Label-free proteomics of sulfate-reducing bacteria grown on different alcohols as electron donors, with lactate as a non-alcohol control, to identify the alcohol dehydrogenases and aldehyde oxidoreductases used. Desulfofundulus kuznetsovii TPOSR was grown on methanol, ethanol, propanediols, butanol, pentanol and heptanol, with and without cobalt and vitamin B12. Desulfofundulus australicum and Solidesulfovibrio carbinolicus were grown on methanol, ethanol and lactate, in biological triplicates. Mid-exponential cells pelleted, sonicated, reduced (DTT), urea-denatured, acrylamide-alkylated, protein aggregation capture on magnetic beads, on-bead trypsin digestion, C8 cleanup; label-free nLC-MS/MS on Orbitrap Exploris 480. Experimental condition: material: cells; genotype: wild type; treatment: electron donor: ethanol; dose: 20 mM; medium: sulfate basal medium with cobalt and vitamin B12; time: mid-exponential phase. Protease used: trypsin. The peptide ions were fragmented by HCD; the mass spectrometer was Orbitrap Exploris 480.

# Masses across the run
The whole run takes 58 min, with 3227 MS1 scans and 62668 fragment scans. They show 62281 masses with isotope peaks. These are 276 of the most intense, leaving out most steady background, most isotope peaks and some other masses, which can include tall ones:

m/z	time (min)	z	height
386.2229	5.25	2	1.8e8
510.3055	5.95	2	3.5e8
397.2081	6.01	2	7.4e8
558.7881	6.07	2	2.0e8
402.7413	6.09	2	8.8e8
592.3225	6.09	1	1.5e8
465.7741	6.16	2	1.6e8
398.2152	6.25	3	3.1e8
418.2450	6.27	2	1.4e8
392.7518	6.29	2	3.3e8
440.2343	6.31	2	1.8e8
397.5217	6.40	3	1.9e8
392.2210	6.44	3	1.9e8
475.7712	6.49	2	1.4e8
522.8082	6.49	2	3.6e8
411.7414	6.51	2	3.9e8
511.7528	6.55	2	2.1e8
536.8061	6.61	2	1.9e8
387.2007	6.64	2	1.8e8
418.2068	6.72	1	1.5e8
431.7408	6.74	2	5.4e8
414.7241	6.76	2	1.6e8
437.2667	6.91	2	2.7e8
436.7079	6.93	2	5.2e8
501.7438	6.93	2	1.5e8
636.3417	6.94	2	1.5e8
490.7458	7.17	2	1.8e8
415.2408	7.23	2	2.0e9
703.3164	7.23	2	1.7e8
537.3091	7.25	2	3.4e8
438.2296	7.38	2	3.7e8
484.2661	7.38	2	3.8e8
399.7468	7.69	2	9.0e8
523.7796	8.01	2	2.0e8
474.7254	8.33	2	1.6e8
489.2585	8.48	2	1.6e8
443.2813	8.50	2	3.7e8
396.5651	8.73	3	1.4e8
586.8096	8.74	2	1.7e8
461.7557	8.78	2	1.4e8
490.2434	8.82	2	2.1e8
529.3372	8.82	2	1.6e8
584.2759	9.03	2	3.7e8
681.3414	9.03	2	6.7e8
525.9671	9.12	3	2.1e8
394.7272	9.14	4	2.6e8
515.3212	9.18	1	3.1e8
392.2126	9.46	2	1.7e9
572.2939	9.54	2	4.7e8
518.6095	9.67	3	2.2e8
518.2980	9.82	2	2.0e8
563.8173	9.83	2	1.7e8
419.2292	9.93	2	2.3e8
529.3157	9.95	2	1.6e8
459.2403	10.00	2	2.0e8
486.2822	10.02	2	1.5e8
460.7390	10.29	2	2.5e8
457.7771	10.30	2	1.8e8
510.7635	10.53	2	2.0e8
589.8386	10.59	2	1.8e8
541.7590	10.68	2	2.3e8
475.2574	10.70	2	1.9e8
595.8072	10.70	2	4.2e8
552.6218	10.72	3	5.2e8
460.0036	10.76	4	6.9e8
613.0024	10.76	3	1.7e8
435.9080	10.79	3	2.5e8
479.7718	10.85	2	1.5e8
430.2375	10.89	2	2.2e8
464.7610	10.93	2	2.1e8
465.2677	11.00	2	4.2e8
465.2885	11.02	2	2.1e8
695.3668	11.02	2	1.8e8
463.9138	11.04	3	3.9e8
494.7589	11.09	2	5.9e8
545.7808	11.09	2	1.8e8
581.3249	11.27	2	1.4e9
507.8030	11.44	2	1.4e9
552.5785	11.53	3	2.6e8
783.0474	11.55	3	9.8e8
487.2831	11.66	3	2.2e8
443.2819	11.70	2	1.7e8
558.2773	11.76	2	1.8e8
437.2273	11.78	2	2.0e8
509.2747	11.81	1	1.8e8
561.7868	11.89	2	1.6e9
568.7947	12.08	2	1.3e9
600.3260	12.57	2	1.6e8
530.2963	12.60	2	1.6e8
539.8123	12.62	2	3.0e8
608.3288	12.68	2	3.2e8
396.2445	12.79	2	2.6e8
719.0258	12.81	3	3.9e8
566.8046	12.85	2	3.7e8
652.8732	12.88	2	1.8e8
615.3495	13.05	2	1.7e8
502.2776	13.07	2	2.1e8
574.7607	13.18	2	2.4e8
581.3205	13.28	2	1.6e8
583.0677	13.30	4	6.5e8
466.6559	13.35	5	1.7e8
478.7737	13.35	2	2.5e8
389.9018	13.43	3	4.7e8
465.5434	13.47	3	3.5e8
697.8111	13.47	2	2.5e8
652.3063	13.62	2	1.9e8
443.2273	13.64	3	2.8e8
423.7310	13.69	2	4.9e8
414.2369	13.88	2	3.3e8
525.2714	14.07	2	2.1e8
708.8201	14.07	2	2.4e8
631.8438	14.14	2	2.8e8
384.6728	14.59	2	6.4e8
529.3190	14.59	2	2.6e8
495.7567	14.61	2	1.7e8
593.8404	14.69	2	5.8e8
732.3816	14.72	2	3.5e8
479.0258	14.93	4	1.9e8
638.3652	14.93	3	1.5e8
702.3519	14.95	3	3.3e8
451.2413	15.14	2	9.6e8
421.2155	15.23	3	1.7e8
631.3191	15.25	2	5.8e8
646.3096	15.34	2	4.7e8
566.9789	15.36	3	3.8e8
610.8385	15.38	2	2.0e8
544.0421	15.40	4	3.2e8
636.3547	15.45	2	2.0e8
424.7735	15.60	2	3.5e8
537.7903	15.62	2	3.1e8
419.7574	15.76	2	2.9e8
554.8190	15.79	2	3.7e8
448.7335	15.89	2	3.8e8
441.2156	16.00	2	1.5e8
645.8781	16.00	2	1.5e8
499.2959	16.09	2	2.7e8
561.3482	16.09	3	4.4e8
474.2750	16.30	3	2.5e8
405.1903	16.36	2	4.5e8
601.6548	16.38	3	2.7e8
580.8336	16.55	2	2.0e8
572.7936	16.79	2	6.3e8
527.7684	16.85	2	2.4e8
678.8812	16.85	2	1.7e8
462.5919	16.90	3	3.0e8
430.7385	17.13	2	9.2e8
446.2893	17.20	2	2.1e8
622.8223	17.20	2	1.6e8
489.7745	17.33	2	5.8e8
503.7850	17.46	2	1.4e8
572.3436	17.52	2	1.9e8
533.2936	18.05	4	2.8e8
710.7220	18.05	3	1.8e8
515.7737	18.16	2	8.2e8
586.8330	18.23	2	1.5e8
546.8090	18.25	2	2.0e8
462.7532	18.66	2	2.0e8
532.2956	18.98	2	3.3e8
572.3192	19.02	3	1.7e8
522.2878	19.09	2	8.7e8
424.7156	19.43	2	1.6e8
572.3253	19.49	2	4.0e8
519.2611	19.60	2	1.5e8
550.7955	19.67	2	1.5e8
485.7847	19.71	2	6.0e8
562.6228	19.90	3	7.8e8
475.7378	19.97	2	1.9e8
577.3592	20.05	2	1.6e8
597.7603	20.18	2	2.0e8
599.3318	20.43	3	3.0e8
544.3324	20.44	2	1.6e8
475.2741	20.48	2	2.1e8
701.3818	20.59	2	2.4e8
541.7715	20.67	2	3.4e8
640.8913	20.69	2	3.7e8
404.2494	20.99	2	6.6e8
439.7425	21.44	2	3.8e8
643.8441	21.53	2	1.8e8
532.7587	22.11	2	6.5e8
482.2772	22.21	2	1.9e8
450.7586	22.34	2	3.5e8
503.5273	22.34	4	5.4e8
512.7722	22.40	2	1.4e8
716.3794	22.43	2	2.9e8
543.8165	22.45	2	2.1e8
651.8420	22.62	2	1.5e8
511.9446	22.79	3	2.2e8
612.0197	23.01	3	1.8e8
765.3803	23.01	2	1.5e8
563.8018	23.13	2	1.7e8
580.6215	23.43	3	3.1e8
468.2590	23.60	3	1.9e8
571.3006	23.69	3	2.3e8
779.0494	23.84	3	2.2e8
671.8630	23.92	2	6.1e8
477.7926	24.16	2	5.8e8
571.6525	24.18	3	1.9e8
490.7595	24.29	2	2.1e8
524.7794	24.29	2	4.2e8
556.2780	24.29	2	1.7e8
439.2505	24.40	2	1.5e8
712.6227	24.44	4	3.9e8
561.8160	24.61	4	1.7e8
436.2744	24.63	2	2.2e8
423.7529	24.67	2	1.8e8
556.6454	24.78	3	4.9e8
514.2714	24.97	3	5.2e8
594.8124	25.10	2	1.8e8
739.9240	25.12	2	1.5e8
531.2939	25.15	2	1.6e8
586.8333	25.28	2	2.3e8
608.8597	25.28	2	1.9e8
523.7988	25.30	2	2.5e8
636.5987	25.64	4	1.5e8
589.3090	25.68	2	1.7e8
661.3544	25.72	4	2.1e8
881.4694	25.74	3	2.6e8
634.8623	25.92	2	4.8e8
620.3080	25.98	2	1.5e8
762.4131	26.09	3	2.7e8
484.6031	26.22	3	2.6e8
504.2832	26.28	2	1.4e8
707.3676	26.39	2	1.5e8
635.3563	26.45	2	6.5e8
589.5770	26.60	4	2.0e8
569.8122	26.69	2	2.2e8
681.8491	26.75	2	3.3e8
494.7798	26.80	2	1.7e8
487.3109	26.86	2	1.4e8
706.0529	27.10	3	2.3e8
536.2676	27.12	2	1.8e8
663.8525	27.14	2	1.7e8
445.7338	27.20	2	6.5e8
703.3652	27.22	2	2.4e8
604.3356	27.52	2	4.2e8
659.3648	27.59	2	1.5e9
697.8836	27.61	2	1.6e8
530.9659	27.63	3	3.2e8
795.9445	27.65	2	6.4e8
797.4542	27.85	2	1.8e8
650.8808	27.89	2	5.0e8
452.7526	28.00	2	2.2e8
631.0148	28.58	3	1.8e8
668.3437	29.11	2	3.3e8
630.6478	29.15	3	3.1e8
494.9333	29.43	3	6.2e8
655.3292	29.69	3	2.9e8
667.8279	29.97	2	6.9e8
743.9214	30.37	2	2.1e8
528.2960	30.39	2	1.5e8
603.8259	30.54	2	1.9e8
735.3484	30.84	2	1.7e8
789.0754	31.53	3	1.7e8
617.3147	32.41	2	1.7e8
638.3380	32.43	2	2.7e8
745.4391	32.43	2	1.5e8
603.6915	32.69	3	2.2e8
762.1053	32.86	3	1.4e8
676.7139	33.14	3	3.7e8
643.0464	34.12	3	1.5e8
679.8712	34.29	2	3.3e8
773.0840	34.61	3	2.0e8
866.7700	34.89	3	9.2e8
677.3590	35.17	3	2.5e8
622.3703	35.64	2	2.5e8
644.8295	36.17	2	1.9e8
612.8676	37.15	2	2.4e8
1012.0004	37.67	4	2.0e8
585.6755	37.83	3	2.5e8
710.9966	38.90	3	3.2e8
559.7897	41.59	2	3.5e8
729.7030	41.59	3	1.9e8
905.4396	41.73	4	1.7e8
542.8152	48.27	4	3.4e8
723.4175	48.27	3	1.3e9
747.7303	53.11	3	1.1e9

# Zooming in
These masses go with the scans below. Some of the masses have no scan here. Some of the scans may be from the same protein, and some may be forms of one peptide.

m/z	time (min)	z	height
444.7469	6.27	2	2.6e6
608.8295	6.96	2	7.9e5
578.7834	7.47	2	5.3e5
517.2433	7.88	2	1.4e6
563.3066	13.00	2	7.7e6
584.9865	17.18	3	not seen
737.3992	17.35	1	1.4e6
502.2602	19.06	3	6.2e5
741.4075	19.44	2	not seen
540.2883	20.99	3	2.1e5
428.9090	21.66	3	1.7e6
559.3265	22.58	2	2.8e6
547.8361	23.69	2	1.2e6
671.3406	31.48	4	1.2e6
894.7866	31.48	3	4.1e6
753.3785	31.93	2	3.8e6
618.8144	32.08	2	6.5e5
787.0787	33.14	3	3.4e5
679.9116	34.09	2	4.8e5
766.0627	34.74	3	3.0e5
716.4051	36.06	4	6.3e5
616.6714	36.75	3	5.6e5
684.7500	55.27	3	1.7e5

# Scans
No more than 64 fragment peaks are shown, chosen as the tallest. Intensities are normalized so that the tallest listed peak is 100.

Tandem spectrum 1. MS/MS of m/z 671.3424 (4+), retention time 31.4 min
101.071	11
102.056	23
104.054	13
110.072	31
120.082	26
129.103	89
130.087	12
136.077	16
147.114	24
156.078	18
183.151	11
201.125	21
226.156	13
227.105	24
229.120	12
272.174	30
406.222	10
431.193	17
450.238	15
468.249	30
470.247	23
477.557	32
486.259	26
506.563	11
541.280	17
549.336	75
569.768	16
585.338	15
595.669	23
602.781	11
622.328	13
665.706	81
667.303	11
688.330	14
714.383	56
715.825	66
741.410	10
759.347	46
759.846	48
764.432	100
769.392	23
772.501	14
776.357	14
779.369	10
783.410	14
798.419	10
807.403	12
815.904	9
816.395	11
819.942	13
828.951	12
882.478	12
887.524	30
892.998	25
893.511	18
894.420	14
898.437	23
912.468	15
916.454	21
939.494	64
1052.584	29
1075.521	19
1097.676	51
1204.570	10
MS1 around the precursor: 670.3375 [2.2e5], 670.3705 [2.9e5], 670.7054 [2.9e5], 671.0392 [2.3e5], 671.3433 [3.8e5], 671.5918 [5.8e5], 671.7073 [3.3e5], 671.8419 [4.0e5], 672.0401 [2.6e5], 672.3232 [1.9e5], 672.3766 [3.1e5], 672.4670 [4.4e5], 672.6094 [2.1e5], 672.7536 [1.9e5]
Best hit: VRLTDEPAGLLSPEEYEELAKADH
Est. probability: 0.99
Protein: Glycine cleavage system H protein (gcvH, A0A4P6HLP6, Solidesulfovibrio carbinolicus)
Fragment annotation:
| m/z | ion |
|---|---|
| 156.078 | y1 |
| 541.280 | y5 |
| 783.410 | y7 |
| 1075.521 | y9 |
| 1204.570 | y10 |
| 602.781 | y10^2+ |
| 667.303 | y11^2+ |
| 715.825 | y12^2+ |
| 477.557 | y12^3+ |
| 759.347 | y13^2+ |
| 506.563 | y13^3+ |
| 815.904 | y14^2+ |
| 585.338 | b5 |
| 714.383 | b6 |
| 406.222 | b7^2+ |
| 882.478 | b8 |
| 939.494 | b9 |
| 470.247 | b9^2+ |
| 1052.584 | b10 |
| 227.105 | y4-NH3^2+ |
| 120.082 | b2-NH3^2+ |
| 102.056 | Imm-E |
| 110.072 | Imm-H |
| 136.077 | Imm-Y |
| 759.846 | y13^2+ isotope |

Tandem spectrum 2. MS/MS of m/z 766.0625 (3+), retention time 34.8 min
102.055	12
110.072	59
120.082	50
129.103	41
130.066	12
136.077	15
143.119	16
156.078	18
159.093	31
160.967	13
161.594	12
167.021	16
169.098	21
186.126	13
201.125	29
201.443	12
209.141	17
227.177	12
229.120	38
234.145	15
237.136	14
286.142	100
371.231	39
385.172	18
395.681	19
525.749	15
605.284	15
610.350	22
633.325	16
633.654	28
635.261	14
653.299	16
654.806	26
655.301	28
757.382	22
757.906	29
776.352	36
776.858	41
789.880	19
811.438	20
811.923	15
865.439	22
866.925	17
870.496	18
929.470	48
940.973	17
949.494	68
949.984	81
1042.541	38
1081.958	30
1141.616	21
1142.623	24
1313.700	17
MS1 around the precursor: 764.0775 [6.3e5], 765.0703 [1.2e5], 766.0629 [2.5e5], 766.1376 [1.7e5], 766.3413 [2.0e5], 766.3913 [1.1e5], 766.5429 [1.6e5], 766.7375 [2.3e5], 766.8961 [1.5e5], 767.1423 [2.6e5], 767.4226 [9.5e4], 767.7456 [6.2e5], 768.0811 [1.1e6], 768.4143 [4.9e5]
Best hit: VEGLPASEAETAVLGFDHAAVGR
Est. probability: 0.90
Protein: Histidine kinase (C3Y92_18745, A0A4P6HPE6, Solidesulfovibrio carbinolicus)
Fragment annotation:
| m/z | ion |
|---|---|
| 610.350 | y6 |
| 929.470 | y9 |
| 1042.541 | y10 |
| 1141.616 | y11 |
| 1313.700 | y13 |
| 757.382 | y15^2+ |
| 865.439 | y17^2+ |
| 949.494 | y19^2+ |
| 229.120 | b2 |
| 286.142 | b3 |
| 940.973 | y19-NH3^2+ |
| 201.125 | a2 |
| 385.172 | int. PASE |
| 102.055 | Imm-E |
| 110.072 | Imm-H |
| 120.082 | Imm-F |
| 1142.623 | y11 isotope |

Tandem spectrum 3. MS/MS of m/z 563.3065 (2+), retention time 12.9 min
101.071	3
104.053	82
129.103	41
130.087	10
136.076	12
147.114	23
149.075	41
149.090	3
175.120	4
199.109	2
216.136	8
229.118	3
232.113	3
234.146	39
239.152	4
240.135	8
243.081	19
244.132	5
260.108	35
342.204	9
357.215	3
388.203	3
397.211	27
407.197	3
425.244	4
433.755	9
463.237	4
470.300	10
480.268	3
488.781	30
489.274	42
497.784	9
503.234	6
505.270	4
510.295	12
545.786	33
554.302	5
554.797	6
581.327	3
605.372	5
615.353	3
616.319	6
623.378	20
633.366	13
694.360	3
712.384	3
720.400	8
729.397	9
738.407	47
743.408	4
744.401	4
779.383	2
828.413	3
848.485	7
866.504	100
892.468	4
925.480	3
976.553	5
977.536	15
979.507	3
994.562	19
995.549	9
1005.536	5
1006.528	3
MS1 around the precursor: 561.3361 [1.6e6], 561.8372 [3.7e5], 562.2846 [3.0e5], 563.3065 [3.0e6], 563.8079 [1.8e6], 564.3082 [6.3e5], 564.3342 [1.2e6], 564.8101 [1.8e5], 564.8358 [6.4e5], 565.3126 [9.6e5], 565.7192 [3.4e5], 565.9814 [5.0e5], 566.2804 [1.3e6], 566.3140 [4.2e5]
Best hit: MQKDLLYSK
Est. probability: 0.99
Protein: Glycine cleavage system H protein (gcvH, A0A4P6HLP6, Solidesulfovibrio carbinolicus)
Fragment annotation:
| m/z | ion |
|---|---|
| 147.114 | y1 |
| 234.146 | y2 |
| 397.211 | y3 |
| 510.295 | y4 |
| 623.378 | y5 |
| 738.407 | y6 |
| 866.504 | y7 |
| 433.755 | y7^2+ |
| 994.562 | y8 |
| 497.784 | y8^2+ |
| 260.108 | b2 |
| 388.203 | b3 |
| 503.234 | b4 |
| 616.319 | b5 |
| 729.397 | b6 |
| 892.468 | b7 |
| 129.103 | y1-H2O |
| 130.087 | y1-NH3 |
| 216.136 | y2-H2O |
| 605.372 | y5-H2O |
| 720.400 | y6-H2O |
| 848.485 | y7-H2O |
| 425.244 | y7-NH3^2+ |
| 976.553 | y8-H2O |
| 977.536 | y8-NH3 |
| 488.781 | y8-H2O^2+ |
| 489.274 | y8-NH3^2+ |
| 243.081 | b2-NH3 |
| 232.113 | a2 |
| 554.302 | p-H2O^2+ |
| 554.797 | p-NH3^2+ |
| 229.118 | int. DL |
| 244.132 | int. KD |
| 342.204 | int. DLL |
| 357.215 | int. KDL |
| 470.300 | int. KDLL |
| 505.270 | int. DLLY |
| 101.071 | Imm-Q |
| 104.053 | Imm-M |
| 136.076 | Imm-Y |

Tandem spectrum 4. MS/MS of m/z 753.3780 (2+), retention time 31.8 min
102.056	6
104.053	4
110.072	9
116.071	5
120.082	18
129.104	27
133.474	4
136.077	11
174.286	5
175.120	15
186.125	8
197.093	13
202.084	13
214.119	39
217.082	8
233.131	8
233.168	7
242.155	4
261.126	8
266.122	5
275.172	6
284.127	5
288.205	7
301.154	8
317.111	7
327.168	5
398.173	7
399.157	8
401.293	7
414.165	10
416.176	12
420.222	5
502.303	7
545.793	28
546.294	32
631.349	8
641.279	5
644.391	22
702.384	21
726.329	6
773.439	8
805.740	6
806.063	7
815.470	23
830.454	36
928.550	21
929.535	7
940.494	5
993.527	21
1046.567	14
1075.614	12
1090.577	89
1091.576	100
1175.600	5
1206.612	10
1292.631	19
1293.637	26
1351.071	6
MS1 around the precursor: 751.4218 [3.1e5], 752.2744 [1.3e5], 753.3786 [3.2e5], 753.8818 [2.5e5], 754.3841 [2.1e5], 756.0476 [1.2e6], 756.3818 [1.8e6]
Best hit: VNSDPYGEGWLIR
Est. probability: 0.99
Protein: Glycine cleavage system H protein (gcvH, A0A4P6HLP6, Solidesulfovibrio carbinolicus)
Fragment annotation:
| m/z | ion |
|---|---|
| 175.120 | y1 |
| 288.205 | y2 |
| 401.293 | y3 |
| 644.391 | y5 |
| 773.439 | y6 |
| 830.454 | y7 |
| 993.527 | y8 |
| 1090.577 | y9 |
| 545.793 | y9^2+ |
| 1292.631 | y11 |
| 214.119 | b2 |
| 301.154 | b3 |
| 416.176 | b4 |
| 197.093 | b2-NH3 |
| 284.127 | b3-NH3 |
| 398.173 | b4-H2O |
| 399.157 | b4-NH3 |
| 186.125 | a2 |
| 202.084 | int. NS |
| 233.131 | int. PY-CO |
| 261.126 | int. PY |
| 317.111 | int. NSD |
| 414.165 | int. NSDP |
| 102.056 | Imm-E |
| 136.077 | Imm-Y |
| 546.294 | y9^2+ isotope |
| 1091.576 | y9 isotope |
| 1293.637 | y11 isotope |
Probably mixed in: TDSGAFLLAENIGAK (2+), giving b2 217.082, y3 275.172, y5 502.303, y6 631.349, y7 702.384, y8 815.470, y9 928.550

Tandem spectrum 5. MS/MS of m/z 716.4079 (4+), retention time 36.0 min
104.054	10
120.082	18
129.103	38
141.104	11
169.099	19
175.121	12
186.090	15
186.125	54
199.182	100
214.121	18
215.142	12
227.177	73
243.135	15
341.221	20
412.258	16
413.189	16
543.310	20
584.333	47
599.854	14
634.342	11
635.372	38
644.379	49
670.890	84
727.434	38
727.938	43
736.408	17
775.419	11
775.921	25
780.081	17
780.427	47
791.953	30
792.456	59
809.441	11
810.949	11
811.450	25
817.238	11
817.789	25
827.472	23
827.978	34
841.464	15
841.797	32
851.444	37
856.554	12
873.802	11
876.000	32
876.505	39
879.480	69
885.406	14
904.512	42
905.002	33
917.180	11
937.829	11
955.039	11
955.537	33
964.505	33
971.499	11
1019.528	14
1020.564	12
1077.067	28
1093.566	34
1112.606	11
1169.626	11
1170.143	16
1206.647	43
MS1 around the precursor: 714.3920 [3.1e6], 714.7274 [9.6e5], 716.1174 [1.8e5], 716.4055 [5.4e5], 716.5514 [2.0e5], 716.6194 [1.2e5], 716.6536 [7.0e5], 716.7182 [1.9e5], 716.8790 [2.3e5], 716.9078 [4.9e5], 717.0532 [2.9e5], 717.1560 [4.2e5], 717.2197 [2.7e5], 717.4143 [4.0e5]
Best hit: LLNALGKDETGPAELAAIIGRDPSLTAR
Est. probability: 0.90
Protein: Histidine kinase (C3Y92_18745, A0A4P6HPE6, Solidesulfovibrio carbinolicus)
Fragment annotation:
| m/z | ion |
|---|---|
| 175.121 | y1 |
| 644.379 | y6 |
| 543.310 | y10^2+ |
| 599.854 | y11^2+ |
| 635.372 | y12^2+ |
| 670.890 | y13^2+ |
| 727.434 | y14^2+ |
| 791.953 | y15^2+ |
| 827.472 | y16^2+ |
| 876.000 | y17^2+ |
| 584.333 | y17^3+ |
| 904.512 | y18^2+ |
| 955.039 | y19^2+ |
| 1077.067 | y21^2+ |
| 1169.626 | y23^2+ |
| 780.081 | y23^3+ |
| 817.789 | y24^3+ |
| 841.464 | y25^3+ |
| 879.480 | y26^3+ |
| 917.180 | y27^3+ |
| 227.177 | b2 |
| 341.221 | b3 |
| 412.258 | b4 |
| 1112.606 | b11 |
| 199.182 | a2 |
| 141.104 | int. PA-CO |
| 169.099 | int. PA |
| 186.090 | int. NA |
| 186.125 | int. GK |
| 215.142 | int. LT |
| 243.135 | int. EL |
| 727.938 | y14^2+ isotope |
| 827.978 | y16^2+ isotope |
| 841.797 | y25^3+ isotope |
| 876.505 | y17^2+ isotope |

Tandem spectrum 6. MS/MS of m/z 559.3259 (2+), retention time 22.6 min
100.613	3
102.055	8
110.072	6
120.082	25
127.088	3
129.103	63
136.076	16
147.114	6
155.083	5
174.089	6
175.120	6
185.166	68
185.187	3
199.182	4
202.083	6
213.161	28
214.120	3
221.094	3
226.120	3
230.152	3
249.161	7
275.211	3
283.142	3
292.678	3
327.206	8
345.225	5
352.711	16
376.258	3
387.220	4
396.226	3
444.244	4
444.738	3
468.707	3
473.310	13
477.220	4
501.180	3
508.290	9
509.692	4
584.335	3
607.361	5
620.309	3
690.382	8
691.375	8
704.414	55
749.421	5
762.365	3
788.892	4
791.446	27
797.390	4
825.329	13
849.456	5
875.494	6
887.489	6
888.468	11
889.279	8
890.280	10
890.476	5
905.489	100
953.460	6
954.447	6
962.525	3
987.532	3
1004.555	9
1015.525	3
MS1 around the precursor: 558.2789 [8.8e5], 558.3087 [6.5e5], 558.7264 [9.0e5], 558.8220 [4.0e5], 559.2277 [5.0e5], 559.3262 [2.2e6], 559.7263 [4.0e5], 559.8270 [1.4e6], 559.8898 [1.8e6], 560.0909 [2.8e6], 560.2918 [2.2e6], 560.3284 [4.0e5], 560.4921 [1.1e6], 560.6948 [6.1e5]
Best hit: LVNSPVYGLR
Est. probability: 0.99
Protein: Histidine kinase (C3Y92_18745, A0A4P6HPE6, Solidesulfovibrio carbinolicus)
Fragment annotation:
| m/z | ion |
|---|---|
| 175.120 | y1 |
| 345.225 | y3 |
| 508.290 | y4 |
| 607.361 | y5 |
| 704.414 | y6 |
| 352.711 | y6^2+ |
| 791.446 | y7 |
| 396.226 | y7^2+ |
| 905.489 | y8 |
| 1004.555 | y9 |
| 213.161 | b2 |
| 327.206 | b3 |
| 387.220 | y7-H2O^2+ |
| 888.468 | y8-NH3 |
| 444.244 | y8-H2O^2+ |
| 444.738 | y8-NH3^2+ |
| 987.532 | y9-NH3 |
| 185.166 | a2 |
| 174.089 | int. NS-CO |
| 202.083 | int. NS |
| 214.120 | int. VN |
| 221.094 | int. YG |
| 136.076 | Imm-Y |

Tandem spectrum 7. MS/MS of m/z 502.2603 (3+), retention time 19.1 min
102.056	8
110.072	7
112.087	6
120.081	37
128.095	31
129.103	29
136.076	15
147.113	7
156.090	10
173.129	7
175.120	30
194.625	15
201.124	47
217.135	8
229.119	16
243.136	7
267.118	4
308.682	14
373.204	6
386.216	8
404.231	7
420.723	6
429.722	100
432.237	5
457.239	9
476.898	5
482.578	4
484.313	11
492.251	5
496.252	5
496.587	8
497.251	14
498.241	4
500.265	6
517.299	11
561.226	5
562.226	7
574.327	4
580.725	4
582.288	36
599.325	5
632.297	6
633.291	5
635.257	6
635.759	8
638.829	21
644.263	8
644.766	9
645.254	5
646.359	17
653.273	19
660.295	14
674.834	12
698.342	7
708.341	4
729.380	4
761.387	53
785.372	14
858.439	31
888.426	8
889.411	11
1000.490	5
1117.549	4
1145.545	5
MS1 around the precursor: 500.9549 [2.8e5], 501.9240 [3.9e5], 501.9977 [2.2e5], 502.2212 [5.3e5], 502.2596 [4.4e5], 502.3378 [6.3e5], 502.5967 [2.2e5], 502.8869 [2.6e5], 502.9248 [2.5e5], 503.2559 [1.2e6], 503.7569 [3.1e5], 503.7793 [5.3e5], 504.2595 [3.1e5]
Best hit: DLLYSKSHEWAR
Est. probability: 0.99
Protein: Glycine cleavage system H protein (gcvH, A0A4P6HLP6, Solidesulfovibrio carbinolicus)
Fragment annotation:
| m/z | ion |
|---|---|
| 175.120 | y1 |
| 432.237 | y3 |
| 698.342 | y5 |
| 785.372 | y6 |
| 457.239 | y7^2+ |
| 1000.490 | y8 |
| 582.288 | y9^2+ |
| 638.829 | y10^2+ |
| 229.119 | b2 |
| 1145.545 | y9-H2O |
| 201.124 | a2 |
| 496.252 | p-H2O^3+ |
| 496.587 | p-NH3^3+ |
| 102.056 | Imm-E |
| 110.072 | Imm-H |
| 112.087 | Imm-R-NH3 |
| 136.076 | Imm-Y |

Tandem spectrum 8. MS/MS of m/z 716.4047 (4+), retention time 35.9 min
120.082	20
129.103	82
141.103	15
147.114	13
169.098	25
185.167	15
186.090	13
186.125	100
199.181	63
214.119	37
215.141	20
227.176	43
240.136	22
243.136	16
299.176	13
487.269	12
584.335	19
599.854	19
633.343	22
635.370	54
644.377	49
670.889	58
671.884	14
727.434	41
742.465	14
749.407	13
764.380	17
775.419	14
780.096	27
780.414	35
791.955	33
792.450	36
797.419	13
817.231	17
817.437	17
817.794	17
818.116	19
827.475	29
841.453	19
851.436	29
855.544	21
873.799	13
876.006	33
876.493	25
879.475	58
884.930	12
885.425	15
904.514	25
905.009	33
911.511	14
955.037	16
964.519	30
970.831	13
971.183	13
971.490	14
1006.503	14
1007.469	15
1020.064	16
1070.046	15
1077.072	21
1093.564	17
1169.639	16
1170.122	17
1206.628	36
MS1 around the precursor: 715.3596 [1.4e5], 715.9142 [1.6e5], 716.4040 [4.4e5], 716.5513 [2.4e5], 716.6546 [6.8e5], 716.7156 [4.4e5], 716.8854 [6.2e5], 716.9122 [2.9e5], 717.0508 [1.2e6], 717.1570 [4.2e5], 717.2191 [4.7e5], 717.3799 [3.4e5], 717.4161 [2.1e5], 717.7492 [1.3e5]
The same precursor as scan 5 and at about the same time. Recurring here: that scan's y18^2+, y19^2+, y21^2+, y23^2+, y23^3+, y24^3+, y25^3+ and y26^3+.
Best hit: LLNALGKDETGPAELAAIIGRDPSLTAR
Est. probability: 0.99
Protein: Histidine kinase (C3Y92_18745, A0A4P6HPE6, Solidesulfovibrio carbinolicus)
Fragment annotation:
| m/z | ion |
|---|---|
| 644.377 | y6 |
| 599.854 | y11^2+ |
| 635.370 | y12^2+ |
| 670.889 | y13^2+ |
| 727.434 | y14^2+ |
| 791.955 | y15^2+ |
| 827.475 | y16^2+ |
| 876.006 | y17^2+ |
| 584.335 | y17^3+ |
| 904.514 | y18^2+ |
| 955.037 | y19^2+ |
| 1077.072 | y21^2+ |
| 1169.639 | y23^2+ |
| 780.096 | y23^3+ |
| 817.794 | y24^3+ |
| 841.453 | y25^3+ |
| 879.475 | y26^3+ |
| 227.176 | b2 |
| 199.181 | a2 |
| 299.176 | int. LNA |
| 792.450 | y15^2+ isotope |
| 905.009 | y18^2+ isotope |

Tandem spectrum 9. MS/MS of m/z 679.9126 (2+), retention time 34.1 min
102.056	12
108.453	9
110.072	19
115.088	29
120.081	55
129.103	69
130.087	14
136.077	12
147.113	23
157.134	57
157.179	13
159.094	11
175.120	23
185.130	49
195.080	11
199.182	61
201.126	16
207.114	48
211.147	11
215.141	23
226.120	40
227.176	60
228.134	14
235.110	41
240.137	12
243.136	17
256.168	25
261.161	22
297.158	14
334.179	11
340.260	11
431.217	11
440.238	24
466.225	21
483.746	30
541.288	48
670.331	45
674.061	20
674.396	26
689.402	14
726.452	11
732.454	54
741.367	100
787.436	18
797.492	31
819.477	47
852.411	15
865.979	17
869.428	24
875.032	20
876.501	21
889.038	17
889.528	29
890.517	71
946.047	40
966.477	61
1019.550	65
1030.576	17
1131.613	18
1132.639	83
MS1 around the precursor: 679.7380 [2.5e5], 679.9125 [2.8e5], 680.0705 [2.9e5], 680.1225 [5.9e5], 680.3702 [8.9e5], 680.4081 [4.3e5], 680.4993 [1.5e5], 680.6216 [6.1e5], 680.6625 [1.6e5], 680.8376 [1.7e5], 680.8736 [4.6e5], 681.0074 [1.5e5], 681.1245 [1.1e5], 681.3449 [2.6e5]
Best hit: LILEASPAYLIR
Est. probability: 0.99
Protein: Sensory/regulatory protein RpfC (C3Y92_03720, A0A4P6HYI3, Solidesulfovibrio carbinolicus)
Fragment annotation:
| m/z | ion |
|---|---|
| 175.120 | y1 |
| 732.454 | y6 |
| 819.477 | y7 |
| 890.517 | y8 |
| 1019.550 | y9 |
| 1132.639 | y10 |
| 227.176 | b2 |
| 340.260 | b3 |
| 199.182 | a2 |
| 102.056 | Imm-E |
| 136.077 | Imm-Y |
Probably mixed in: LAALEKEKFLFSFLNPQAETGHAR (4+), giving b2 185.130, b3 256.168, y4 440.238, y5 541.288, y6 670.331, y7 741.367, y8 869.428, y9 966.477

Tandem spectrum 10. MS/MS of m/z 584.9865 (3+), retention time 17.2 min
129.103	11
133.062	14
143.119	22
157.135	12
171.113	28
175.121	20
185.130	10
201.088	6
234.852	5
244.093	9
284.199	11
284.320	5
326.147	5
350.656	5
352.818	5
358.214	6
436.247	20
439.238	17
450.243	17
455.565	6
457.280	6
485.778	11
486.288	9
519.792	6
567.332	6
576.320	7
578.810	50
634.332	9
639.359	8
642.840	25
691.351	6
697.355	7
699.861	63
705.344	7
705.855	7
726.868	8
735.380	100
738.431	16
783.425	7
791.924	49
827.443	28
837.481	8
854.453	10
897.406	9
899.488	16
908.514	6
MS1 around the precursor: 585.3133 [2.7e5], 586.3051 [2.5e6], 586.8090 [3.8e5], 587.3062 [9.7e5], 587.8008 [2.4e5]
Best hit: VAIANQGEVPQSIRDR
Est. probability: 0.99
Protein: histidine kinase (C3Y92_17790, A0A4P6HNZ9, Solidesulfovibrio carbinolicus)
Fragment annotation:
| m/z | ion |
|---|---|
| 175.121 | y1 |
| 436.247 | y7^2+ |
| 485.778 | y8^2+ |
| 578.810 | y10^2+ |
| 642.840 | y11^2+ |
| 699.861 | y12^2+ |
| 735.380 | y13^2+ |
| 791.924 | y14^2+ |
| 827.443 | y15^2+ |
| 171.113 | b2 |
| 284.199 | b3 |
| 854.453 | y7-NH3 |
| 634.332 | y11-NH3^2+ |
| 691.351 | y12-NH3^2+ |
| 726.868 | y13-NH3^2+ |
| 143.119 | a2 |
| 157.135 | int. AI-CO |
| 185.130 | int. AI |

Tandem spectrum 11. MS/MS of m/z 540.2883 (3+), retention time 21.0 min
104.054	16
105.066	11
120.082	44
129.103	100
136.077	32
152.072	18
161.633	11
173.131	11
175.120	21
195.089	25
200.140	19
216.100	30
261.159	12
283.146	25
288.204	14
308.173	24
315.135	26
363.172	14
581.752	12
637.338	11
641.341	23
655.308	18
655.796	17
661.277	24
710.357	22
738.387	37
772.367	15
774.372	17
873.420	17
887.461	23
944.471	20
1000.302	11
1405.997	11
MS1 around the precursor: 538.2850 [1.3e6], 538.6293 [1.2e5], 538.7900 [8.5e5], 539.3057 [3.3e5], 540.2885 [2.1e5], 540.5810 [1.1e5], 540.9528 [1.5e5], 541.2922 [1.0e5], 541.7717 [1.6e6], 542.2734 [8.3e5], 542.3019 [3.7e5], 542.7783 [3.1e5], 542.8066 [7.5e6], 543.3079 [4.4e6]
Best hit: AKSQFLATMSHEIR
Est. probability: 0.99
Protein: Sensory/regulatory protein RpfC (C3Y92_03720, A0A4P6HYI3, Solidesulfovibrio carbinolicus)
Fragment annotation:
| m/z | ion |
|---|---|
| 175.120 | y1 |
| 288.204 | y2 |
| 641.341 | y5 |
| 772.367 | y6 |
| 873.420 | y7 |
| 944.471 | y8 |
| 710.357 | y12^2+ |
| 200.140 | b2 |
| 104.054 | Imm-M |
| 120.082 | Imm-F |

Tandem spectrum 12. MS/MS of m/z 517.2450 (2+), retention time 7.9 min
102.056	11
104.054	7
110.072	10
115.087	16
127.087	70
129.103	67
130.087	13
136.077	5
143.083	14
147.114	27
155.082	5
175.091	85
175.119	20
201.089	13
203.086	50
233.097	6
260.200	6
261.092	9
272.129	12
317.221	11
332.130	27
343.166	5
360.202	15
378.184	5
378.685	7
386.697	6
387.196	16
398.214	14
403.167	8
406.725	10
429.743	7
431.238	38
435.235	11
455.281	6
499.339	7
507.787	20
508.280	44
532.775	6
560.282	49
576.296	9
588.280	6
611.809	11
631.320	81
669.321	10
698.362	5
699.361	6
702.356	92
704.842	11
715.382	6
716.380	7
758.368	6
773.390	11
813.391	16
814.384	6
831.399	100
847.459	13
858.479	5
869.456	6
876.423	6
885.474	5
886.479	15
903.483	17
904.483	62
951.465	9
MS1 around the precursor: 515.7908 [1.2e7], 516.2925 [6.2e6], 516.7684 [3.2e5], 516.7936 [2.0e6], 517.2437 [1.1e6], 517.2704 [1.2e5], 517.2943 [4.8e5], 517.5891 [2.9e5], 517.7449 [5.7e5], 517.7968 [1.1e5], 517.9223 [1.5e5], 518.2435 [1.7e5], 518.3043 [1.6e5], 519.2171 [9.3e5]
Best hit: AMEAAEAANR
Est. probability: 0.99
Protein: Sensory/regulatory protein RpfC (C3Y92_03720, A0A4P6HYI3, Solidesulfovibrio carbinolicus)
Fragment annotation:
| m/z | ion |
|---|---|
| 175.119 | y1 |
| 360.202 | y3 |
| 431.238 | y4 |
| 560.282 | y5 |
| 631.320 | y6 |
| 702.356 | y7 |
| 831.399 | y8 |
| 203.086 | b2 |
| 332.130 | b3 |
| 403.167 | b4 |
| 272.129 | y5-NH3^2+ |
| 343.166 | y7-NH3^2+ |
| 813.391 | y8-H2O |
| 175.091 | a2 |
| 115.087 | int. AA-CO |
| 143.083 | int. AA |
| 201.089 | int. EA |
| 233.097 | int. ME-CO |
| 261.092 | int. ME |
| 102.056 | Imm-E |
| 104.054 | Imm-M |

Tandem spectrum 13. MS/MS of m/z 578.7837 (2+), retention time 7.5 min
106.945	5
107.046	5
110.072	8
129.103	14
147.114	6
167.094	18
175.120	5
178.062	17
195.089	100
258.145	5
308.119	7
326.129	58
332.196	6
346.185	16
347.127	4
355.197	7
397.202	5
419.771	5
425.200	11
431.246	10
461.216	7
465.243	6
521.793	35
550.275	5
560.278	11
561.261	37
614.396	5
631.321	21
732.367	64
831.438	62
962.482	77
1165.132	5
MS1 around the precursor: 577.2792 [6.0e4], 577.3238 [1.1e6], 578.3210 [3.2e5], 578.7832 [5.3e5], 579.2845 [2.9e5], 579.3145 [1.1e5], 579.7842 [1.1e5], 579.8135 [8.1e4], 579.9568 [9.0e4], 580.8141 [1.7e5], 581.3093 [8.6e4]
Best hit: GHMVTAVDNGR
Est. probability: 0.99
Protein: Sensory/regulatory protein RpfC (C3Y92_03720, A0A4P6HYI3, Solidesulfovibrio carbinolicus)
Fragment annotation:
| m/z | ion |
|---|---|
| 175.120 | y1 |
| 346.185 | y3 |
| 461.216 | y4 |
| 560.278 | y5 |
| 631.321 | y6 |
| 732.367 | y7 |
| 831.438 | y8 |
| 962.482 | y9 |
| 550.275 | y10^2+ |
| 195.089 | b2 |
| 326.129 | b3 |
| 425.200 | b4 |
| 308.119 | b3-H2O |
| 167.094 | a2 |
| 397.202 | a4 |
| 110.072 | Imm-H |

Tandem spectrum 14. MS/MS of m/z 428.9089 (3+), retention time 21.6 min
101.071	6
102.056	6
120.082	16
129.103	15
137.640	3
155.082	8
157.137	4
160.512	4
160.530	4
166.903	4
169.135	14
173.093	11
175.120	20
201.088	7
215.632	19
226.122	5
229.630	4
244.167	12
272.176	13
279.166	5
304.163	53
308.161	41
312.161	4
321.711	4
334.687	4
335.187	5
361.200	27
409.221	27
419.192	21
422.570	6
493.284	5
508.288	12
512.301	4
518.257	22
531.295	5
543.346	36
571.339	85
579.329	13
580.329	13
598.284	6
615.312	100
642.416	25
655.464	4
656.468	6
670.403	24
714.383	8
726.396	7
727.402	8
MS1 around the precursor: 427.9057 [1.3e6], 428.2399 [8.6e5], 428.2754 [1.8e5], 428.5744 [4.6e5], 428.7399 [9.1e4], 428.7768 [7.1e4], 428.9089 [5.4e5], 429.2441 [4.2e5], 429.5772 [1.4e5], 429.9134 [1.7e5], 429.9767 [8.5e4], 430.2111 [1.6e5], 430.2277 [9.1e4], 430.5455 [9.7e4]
Best hit: GRFPIVPVDER
Est. probability: 0.99
Protein: Uncharacterized protein (C3Y92_11725, A0A4V0YQX8, Solidesulfovibrio carbinolicus)
Fragment annotation:
| m/z | ion |
|---|---|
| 175.120 | y1 |
| 304.163 | y2 |
| 419.192 | y3 |
| 518.257 | y4 |
| 615.312 | y5 |
| 308.161 | y5^2+ |
| 714.383 | y6 |
| 361.200 | b3 |
| 229.630 | b4^2+ |
| 571.339 | b5 |
| 670.403 | b6 |
| 598.284 | y5-NH3 |
| 543.346 | a5 |
| 642.416 | a6 |
| 102.056 | Imm-E |
| 120.082 | Imm-F |
Probably mixed in: QALDKFAVAYR (3+), giving y3 409.221, y4 508.288, y5 579.329, y6 726.396

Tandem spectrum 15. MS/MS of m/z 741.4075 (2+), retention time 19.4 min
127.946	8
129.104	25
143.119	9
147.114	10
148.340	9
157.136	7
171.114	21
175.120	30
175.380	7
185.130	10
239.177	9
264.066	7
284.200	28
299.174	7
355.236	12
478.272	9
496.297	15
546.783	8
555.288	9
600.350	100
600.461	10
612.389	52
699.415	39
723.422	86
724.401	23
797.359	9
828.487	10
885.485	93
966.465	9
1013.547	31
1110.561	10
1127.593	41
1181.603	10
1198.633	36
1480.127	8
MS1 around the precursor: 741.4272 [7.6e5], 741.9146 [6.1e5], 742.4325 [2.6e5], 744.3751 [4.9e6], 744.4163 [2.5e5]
Compared with scan 10, this peptide measures about 271.14 Da lighter. Shared peaks include scan 10's b2, b3 and y1.
Best hit: VAIANQGEVPQSIR
Est. probability: 0.90
Protein: histidine kinase (C3Y92_17790, A0A4P6HNZ9, Solidesulfovibrio carbinolicus)
Fragment annotation:
| m/z | ion |
|---|---|
| 175.120 | y1 |
| 600.350 | y5 |
| 699.415 | y6 |
| 885.485 | y8 |
| 1013.547 | y9 |
| 1127.593 | y10 |
| 1198.633 | y11 |
| 171.114 | b2 |
| 284.200 | b3 |
| 355.236 | b4 |
| 1110.561 | y10-NH3 |
| 555.288 | y10-H2O^2+ |
| 1181.603 | y11-NH3 |
| 143.119 | a2 |
| 157.136 | int. AI-CO |
| 185.130 | int. AI |
| 299.174 | int. IAN |

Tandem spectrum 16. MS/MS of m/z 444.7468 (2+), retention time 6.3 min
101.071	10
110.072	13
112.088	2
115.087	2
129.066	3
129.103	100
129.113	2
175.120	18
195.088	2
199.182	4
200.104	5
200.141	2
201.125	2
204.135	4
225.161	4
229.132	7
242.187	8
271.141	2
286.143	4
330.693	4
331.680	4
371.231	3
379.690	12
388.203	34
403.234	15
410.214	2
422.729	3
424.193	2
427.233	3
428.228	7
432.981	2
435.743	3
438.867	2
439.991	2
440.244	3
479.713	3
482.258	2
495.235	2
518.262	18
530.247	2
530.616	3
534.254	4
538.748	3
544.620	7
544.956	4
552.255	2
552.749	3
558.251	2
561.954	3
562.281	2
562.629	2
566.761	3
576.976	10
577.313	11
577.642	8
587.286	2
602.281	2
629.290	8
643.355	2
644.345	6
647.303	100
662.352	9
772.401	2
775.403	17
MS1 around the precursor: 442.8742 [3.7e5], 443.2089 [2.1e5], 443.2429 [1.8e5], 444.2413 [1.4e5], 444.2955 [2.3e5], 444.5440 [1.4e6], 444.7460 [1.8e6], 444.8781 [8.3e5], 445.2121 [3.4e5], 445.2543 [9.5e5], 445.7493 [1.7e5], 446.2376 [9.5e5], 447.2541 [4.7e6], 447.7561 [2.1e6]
Best hit: LKEDVER
Est. probability: 0.80
Other contenders: other [0.20]
Protein: histidine kinase (C3Y92_17790, A0A4P6HNZ9, Solidesulfovibrio carbinolicus), if the peptide is right
Fragment annotation:
| m/z | ion |
|---|---|
| 175.120 | y1 |
| 403.234 | y3 |
| 518.262 | y4 |
| 647.303 | y5 |
| 775.403 | y6 |
| 388.203 | y6^2+ |
| 242.187 | b2 |
| 371.231 | b3 |
| 629.290 | y5-H2O |
| 379.690 | y6-NH3^2+ |
| 225.161 | b2-NH3 |
| 435.743 | p-H2O^2+ |
| 112.088 | Imm-R-NH3 |
| 129.113 | Imm-R |

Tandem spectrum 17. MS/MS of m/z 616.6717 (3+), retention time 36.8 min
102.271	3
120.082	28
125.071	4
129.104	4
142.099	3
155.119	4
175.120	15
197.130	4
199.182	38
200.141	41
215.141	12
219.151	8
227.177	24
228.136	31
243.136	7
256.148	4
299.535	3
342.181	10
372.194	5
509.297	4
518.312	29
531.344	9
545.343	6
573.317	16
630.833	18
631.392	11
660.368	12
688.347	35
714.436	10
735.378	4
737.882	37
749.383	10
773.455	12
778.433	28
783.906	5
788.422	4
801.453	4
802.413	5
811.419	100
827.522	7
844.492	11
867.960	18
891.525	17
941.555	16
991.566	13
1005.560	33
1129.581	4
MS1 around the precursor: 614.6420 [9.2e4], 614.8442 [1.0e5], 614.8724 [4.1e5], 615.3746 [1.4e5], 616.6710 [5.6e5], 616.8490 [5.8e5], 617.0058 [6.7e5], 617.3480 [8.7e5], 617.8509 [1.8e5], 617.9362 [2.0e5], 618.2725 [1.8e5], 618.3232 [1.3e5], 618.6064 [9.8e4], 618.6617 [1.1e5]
Best hit: ILFVDDESAVLDSLRR
Est. probability: 0.99
Protein: histidine kinase (C3Y92_17790, A0A4P6HNZ9, Solidesulfovibrio carbinolicus)
Fragment annotation:
| m/z | ion |
|---|---|
| 175.120 | y1 |
| 531.344 | y4 |
| 573.317 | y10^2+ |
| 630.833 | y11^2+ |
| 688.347 | y12^2+ |
| 737.882 | y13^2+ |
| 811.419 | y14^2+ |
| 867.960 | y15^2+ |
| 227.177 | b2 |
| 802.413 | y14-H2O^2+ |
| 199.182 | a2 |
| 120.082 | Imm-F |
Probably mixed in: NLNIM[Oxidation]LPFVR (2+), giving b2 228.136, b3 342.181, y4 518.312, y5 631.392, y6 778.433, y8 1005.560

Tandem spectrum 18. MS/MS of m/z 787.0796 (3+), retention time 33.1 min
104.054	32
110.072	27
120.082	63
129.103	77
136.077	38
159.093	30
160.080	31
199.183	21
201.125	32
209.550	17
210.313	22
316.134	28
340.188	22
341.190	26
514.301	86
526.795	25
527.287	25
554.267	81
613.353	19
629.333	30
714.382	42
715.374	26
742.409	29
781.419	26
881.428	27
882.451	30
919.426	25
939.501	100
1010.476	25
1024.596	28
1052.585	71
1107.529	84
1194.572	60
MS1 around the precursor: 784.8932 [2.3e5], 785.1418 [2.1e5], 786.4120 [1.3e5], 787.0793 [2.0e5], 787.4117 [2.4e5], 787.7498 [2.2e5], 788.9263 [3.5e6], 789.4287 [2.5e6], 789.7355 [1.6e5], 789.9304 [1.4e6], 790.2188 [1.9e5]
Compared with scan 1, this peptide measures about 323.12 Da lighter. The peaks in common include that scan's b6, b9 and b10. Shifted by that mass, divided by the ion's charge: scan 1's y10 to 881.428 (y7 here), y12^2+ to 554.267 (y9^2+ here).
Best hit: VRLTDEPAGLLSPEEYEELAK
Est. probability: 0.90
Protein: Glycine cleavage system H protein (gcvH, A0A4P6HLP6, Solidesulfovibrio carbinolicus)
Fragment annotation:
| m/z | ion |
|---|---|
| 881.428 | y7 |
| 1010.476 | y8 |
| 1107.529 | y9 |
| 554.267 | y9^2+ |
| 1194.572 | y10 |
| 714.382 | b6 |
| 939.501 | b9 |
| 1052.585 | b10 |
| 526.795 | b10^2+ |
| 129.103 | y1-H2O |
| 201.125 | y2-NH3 |
| 120.082 | b2-NH3^2+ |
| 136.077 | Imm-Y |

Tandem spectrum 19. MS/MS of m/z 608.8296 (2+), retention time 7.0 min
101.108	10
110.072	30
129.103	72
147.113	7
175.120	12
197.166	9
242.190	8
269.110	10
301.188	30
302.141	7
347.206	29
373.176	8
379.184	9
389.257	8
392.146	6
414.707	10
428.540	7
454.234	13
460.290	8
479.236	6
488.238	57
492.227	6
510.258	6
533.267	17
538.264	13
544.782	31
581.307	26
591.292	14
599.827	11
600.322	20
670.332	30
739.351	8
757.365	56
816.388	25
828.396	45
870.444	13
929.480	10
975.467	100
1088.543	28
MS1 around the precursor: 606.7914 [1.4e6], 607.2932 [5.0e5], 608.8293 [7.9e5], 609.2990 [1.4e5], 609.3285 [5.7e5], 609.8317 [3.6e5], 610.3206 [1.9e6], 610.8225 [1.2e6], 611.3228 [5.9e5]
Best hit: KLFASHADTAR
Est. probability: 0.99
Protein: histidine kinase (C3Y92_17790, A0A4P6HNZ9, Solidesulfovibrio carbinolicus)
Fragment annotation:
| m/z | ion |
|---|---|
| 175.120 | y1 |
| 347.206 | y3 |
| 533.267 | y5 |
| 670.332 | y6 |
| 757.365 | y7 |
| 379.184 | y7^2+ |
| 828.396 | y8 |
| 414.707 | y8^2+ |
| 975.467 | y9 |
| 488.238 | y9^2+ |
| 1088.543 | y10 |
| 544.782 | y10^2+ |
| 242.190 | b2 |
| 389.257 | b3 |
| 460.290 | b4 |
| 870.444 | b8 |
| 739.351 | y7-H2O |
| 479.236 | y9-H2O^2+ |
| 101.108 | a1 |
| 599.827 | p-H2O^2+ |
| 600.322 | p-NH3^2+ |
| 110.072 | Imm-H |

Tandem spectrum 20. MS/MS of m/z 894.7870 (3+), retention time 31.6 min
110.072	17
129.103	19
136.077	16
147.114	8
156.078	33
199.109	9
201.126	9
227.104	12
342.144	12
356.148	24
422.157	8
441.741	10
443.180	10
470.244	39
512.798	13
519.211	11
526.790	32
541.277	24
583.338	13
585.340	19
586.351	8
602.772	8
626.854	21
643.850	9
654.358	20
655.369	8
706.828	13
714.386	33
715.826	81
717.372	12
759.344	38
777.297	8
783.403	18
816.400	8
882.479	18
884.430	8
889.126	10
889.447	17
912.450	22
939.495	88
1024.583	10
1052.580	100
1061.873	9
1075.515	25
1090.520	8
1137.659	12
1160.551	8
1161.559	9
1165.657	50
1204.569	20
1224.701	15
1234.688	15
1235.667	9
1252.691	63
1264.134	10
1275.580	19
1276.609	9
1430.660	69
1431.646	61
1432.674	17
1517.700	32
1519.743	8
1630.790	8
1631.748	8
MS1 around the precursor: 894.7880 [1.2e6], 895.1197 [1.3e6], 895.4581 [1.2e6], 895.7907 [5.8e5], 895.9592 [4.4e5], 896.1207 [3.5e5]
Same neutral mass as scan 1, at another charge and at about the same time. Recurring here: scan 1's y1, y5, y7, y9, y10, y10^2+, y12^2+ and y13^2+.
Best hit: VRLTDEPAGLLSPEEYEELAKADH
Est. probability: 0.99
Protein: Glycine cleavage system H protein (gcvH, A0A4P6HLP6, Solidesulfovibrio carbinolicus)
Fragment annotation:
| m/z | ion |
|---|---|
| 156.078 | y1 |
| 342.144 | y3 |
| 470.244 | y4 |
| 541.277 | y5 |
| 654.358 | y6 |
| 783.403 | y7 |
| 912.450 | y8 |
| 1075.515 | y9 |
| 1204.569 | y10 |
| 602.772 | y10^2+ |
| 1430.660 | y12 |
| 715.826 | y12^2+ |
| 1517.700 | y13 |
| 759.344 | y13^2+ |
| 1630.790 | y14 |
| 585.340 | b5 |
| 714.386 | b6 |
| 882.479 | b8 |
| 441.741 | b8^2+ |
| 939.495 | b9 |
| 1052.580 | b10 |
| 526.790 | b10^2+ |
| 1165.657 | b11 |
| 583.338 | b11^2+ |
| 1252.691 | b12 |
| 626.854 | b12^2+ |
| 1264.134 | b23^2+ |
| 227.104 | y4-NH3^2+ |
| 706.828 | y12-H2O^2+ |
| 1234.688 | b12-H2O |
| 1235.667 | b12-NH3 |
| 1024.583 | a10 |
| 1224.701 | a12 |
| 889.126 | p-NH3^3+ |
| 201.126 | int. LS |
| 356.148 | int. PEE |
| 422.157 | int. EEY |
| 443.180 | int. TDEP |
| 519.211 | int. PEEY |
| 777.297 | int. PEEYEE |
| 110.072 | Imm-H |
| 136.077 | Imm-Y |

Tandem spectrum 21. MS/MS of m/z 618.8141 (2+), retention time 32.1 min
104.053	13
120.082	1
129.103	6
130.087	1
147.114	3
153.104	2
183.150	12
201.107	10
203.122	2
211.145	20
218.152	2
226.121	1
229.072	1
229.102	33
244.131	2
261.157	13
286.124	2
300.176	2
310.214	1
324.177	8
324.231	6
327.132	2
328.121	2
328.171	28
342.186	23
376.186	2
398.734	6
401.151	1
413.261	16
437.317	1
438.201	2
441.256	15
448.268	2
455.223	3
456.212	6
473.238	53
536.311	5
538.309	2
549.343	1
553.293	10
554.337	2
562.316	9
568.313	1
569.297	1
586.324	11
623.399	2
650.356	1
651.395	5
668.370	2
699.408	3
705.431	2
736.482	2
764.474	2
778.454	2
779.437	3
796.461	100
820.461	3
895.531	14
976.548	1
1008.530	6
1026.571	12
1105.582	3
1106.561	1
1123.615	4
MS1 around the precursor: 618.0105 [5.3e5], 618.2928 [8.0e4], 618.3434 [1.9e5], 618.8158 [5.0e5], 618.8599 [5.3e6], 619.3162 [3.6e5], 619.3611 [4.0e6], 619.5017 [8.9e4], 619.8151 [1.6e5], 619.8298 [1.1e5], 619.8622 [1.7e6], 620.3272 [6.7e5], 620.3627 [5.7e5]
Best hit: MPGMDGVAFLAK
Est. probability: 0.99
Protein: histidine kinase (C3Y92_17790, A0A4P6HNZ9, Solidesulfovibrio carbinolicus)
Fragment annotation:
| m/z | ion |
|---|---|
| 147.114 | y1 |
| 218.152 | y2 |
| 549.343 | y5 |
| 705.431 | y7 |
| 820.461 | y8 |
| 1008.530 | y10 |
| 1105.582 | y11 |
| 553.293 | y11^2+ |
| 229.102 | b2 |
| 286.124 | b3 |
| 129.103 | y1-H2O |
| 130.087 | y1-NH3 |
| 201.107 | a2 |
| 104.053 | Imm-M |
| 120.082 | Imm-F |
Probably mixed in: LPMVPLLPDNK (2+), giving b2 211.145, y2 261.157, b3 342.186, y3 376.186, b4 441.256, y4 473.238, b5 538.309, y5 586.324, b6 651.395, y6 699.408, b7 764.474, y7 796.461, y8 895.531, y9 1026.571

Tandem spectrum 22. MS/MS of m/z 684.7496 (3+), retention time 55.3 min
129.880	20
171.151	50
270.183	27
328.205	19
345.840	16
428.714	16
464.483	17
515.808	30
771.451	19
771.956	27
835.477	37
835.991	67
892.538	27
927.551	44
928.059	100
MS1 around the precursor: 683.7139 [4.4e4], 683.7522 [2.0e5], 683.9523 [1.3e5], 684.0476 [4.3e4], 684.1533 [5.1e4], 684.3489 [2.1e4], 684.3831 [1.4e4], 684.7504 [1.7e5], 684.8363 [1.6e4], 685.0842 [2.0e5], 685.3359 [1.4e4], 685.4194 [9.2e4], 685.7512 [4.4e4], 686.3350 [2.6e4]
Best hit: VVAIQALVLDVTESVLARR
Est. probability: 0.90
Protein: Sensory/regulatory protein RpfC (C3Y92_03720, A0A4P6HYI3, Solidesulfovibrio carbinolicus)
Fragment annotation:
| m/z | ion |
|---|---|
| 515.808 | y9^2+ |
| 927.551 | y17^2+ |
| 270.183 | b3 |
| 171.151 | a2 |

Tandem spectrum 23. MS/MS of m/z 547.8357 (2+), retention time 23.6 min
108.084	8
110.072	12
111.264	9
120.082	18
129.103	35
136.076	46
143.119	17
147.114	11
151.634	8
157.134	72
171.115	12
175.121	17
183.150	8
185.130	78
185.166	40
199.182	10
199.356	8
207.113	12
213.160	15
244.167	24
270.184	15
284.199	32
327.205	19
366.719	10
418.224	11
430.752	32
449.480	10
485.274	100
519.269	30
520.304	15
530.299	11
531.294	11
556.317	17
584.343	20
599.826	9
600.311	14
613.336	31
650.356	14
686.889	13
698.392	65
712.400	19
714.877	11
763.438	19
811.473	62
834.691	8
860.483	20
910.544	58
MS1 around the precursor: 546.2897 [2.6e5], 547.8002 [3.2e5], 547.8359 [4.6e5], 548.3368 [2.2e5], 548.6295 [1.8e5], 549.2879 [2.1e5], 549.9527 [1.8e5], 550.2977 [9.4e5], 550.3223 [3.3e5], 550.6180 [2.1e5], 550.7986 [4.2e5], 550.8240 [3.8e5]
Best hit: AIVINVPGSPK
Est. probability: 0.99
Protein: Molybdopterin adenylyltransferase (C3Y92_03065, A0A4P6HHM5, Solidesulfovibrio carbinolicus)
Fragment annotation:
| m/z | ion |
|---|---|
| 147.114 | y1 |
| 244.167 | y2 |
| 485.274 | y5 |
| 584.343 | y6 |
| 698.392 | y7 |
| 811.473 | y8 |
| 910.544 | y9 |
| 185.130 | b2 |
| 284.199 | b3 |
| 129.103 | y1-H2O |
| 157.134 | a2 |
| 185.166 | int. IV-CO |
| 213.160 | int. IV |
| 327.205 | int. VIN |

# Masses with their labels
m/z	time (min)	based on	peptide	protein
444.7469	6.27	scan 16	LKEDVER (uncertain)	histidine kinase (A0A4P6HNZ9), if the peptide is right
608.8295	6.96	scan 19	KLFASHADTAR	histidine kinase (A0A4P6HNZ9)
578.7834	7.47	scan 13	GHMVTAVDNGR	Sensory/regulatory protein RpfC (A0A4P6HYI3)
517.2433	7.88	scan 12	AMEAAEAANR	Sensory/regulatory protein RpfC (A0A4P6HYI3)
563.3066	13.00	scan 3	MQKDLLYSK	gcvH
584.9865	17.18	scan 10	VAIANQGEVPQSIRDR	histidine kinase (A0A4P6HNZ9)
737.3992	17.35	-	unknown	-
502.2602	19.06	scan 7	DLLYSKSHEWAR	gcvH
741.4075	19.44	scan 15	VAIANQGEVPQSIR	histidine kinase (A0A4P6HNZ9)
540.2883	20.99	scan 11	AKSQFLATMSHEIR	Sensory/regulatory protein RpfC (A0A4P6HYI3)
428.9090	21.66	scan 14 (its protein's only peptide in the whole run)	GRFPIVPVDER	Uncharacterized protein (A0A4V0YQX8) (rests on one peptide)
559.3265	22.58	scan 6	LVNSPVYGLR	Histidine kinase (A0A4P6HPE6)
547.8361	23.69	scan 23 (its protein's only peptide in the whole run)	AIVINVPGSPK	Molybdopterin adenylyltransferase (A0A4P6HHM5) (rests on one peptide)
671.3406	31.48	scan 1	VRLTDEPAGLLSPEEYEELAKADH	gcvH
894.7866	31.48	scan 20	VRLTDEPAGLLSPEEYEELAKADH	gcvH
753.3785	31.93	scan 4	VNSDPYGEGWLIR	gcvH
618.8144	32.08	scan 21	MPGMDGVAFLAK	histidine kinase (A0A4P6HNZ9)
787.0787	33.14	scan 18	VRLTDEPAGLLSPEEYEELAK	gcvH
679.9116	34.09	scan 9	LILEASPAYLIR	Sensory/regulatory protein RpfC (A0A4P6HYI3)
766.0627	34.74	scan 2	VEGLPASEAETAVLGFDHAAVGR	Histidine kinase (A0A4P6HPE6)
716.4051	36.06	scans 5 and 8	LLNALGKDETGPAELAAIIGRDPSLTAR	Histidine kinase (A0A4P6HPE6)
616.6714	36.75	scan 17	ILFVDDESAVLDSLRR	histidine kinase (A0A4P6HNZ9)
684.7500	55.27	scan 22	VVAIQALVLDVTESVLARR	Sensory/regulatory protein RpfC (A0A4P6HYI3)

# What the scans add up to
- Scans 1, 3, 4, 7, 18 and 20: 5 peptides of Glycine cleavage system H protein (gcvH, A0A4P6HLP6, Solidesulfovibrio carbinolicus). These scans cover residues 1-15 and 88-124 of its 124 residues.
- Scans 2, 5, 6 and 8: 3 peptides of Histidine kinase (C3Y92_18745, A0A4P6HPE6, Solidesulfovibrio carbinolicus). These scans cover residues 160-187, 191-200 and 301-323 of its 422 residues.
- Scans 9, 11, 12, 13 and 22: 5 peptides of Sensory/regulatory protein RpfC (C3Y92_03720, A0A4P6HYI3, Solidesulfovibrio carbinolicus). These scans cover residues 36-47, 139-157, 272-295 and 560-570 of its 681 residues.
- Scans 10, 15, 17, 19 and 21: 5 peptides of histidine kinase (C3Y92_17790, A0A4P6HNZ9, Solidesulfovibrio carbinolicus). These scans cover residues 7-22, 58-69, 226-236 and 300-315 of its 365 residues. Scan 16 may belong here too.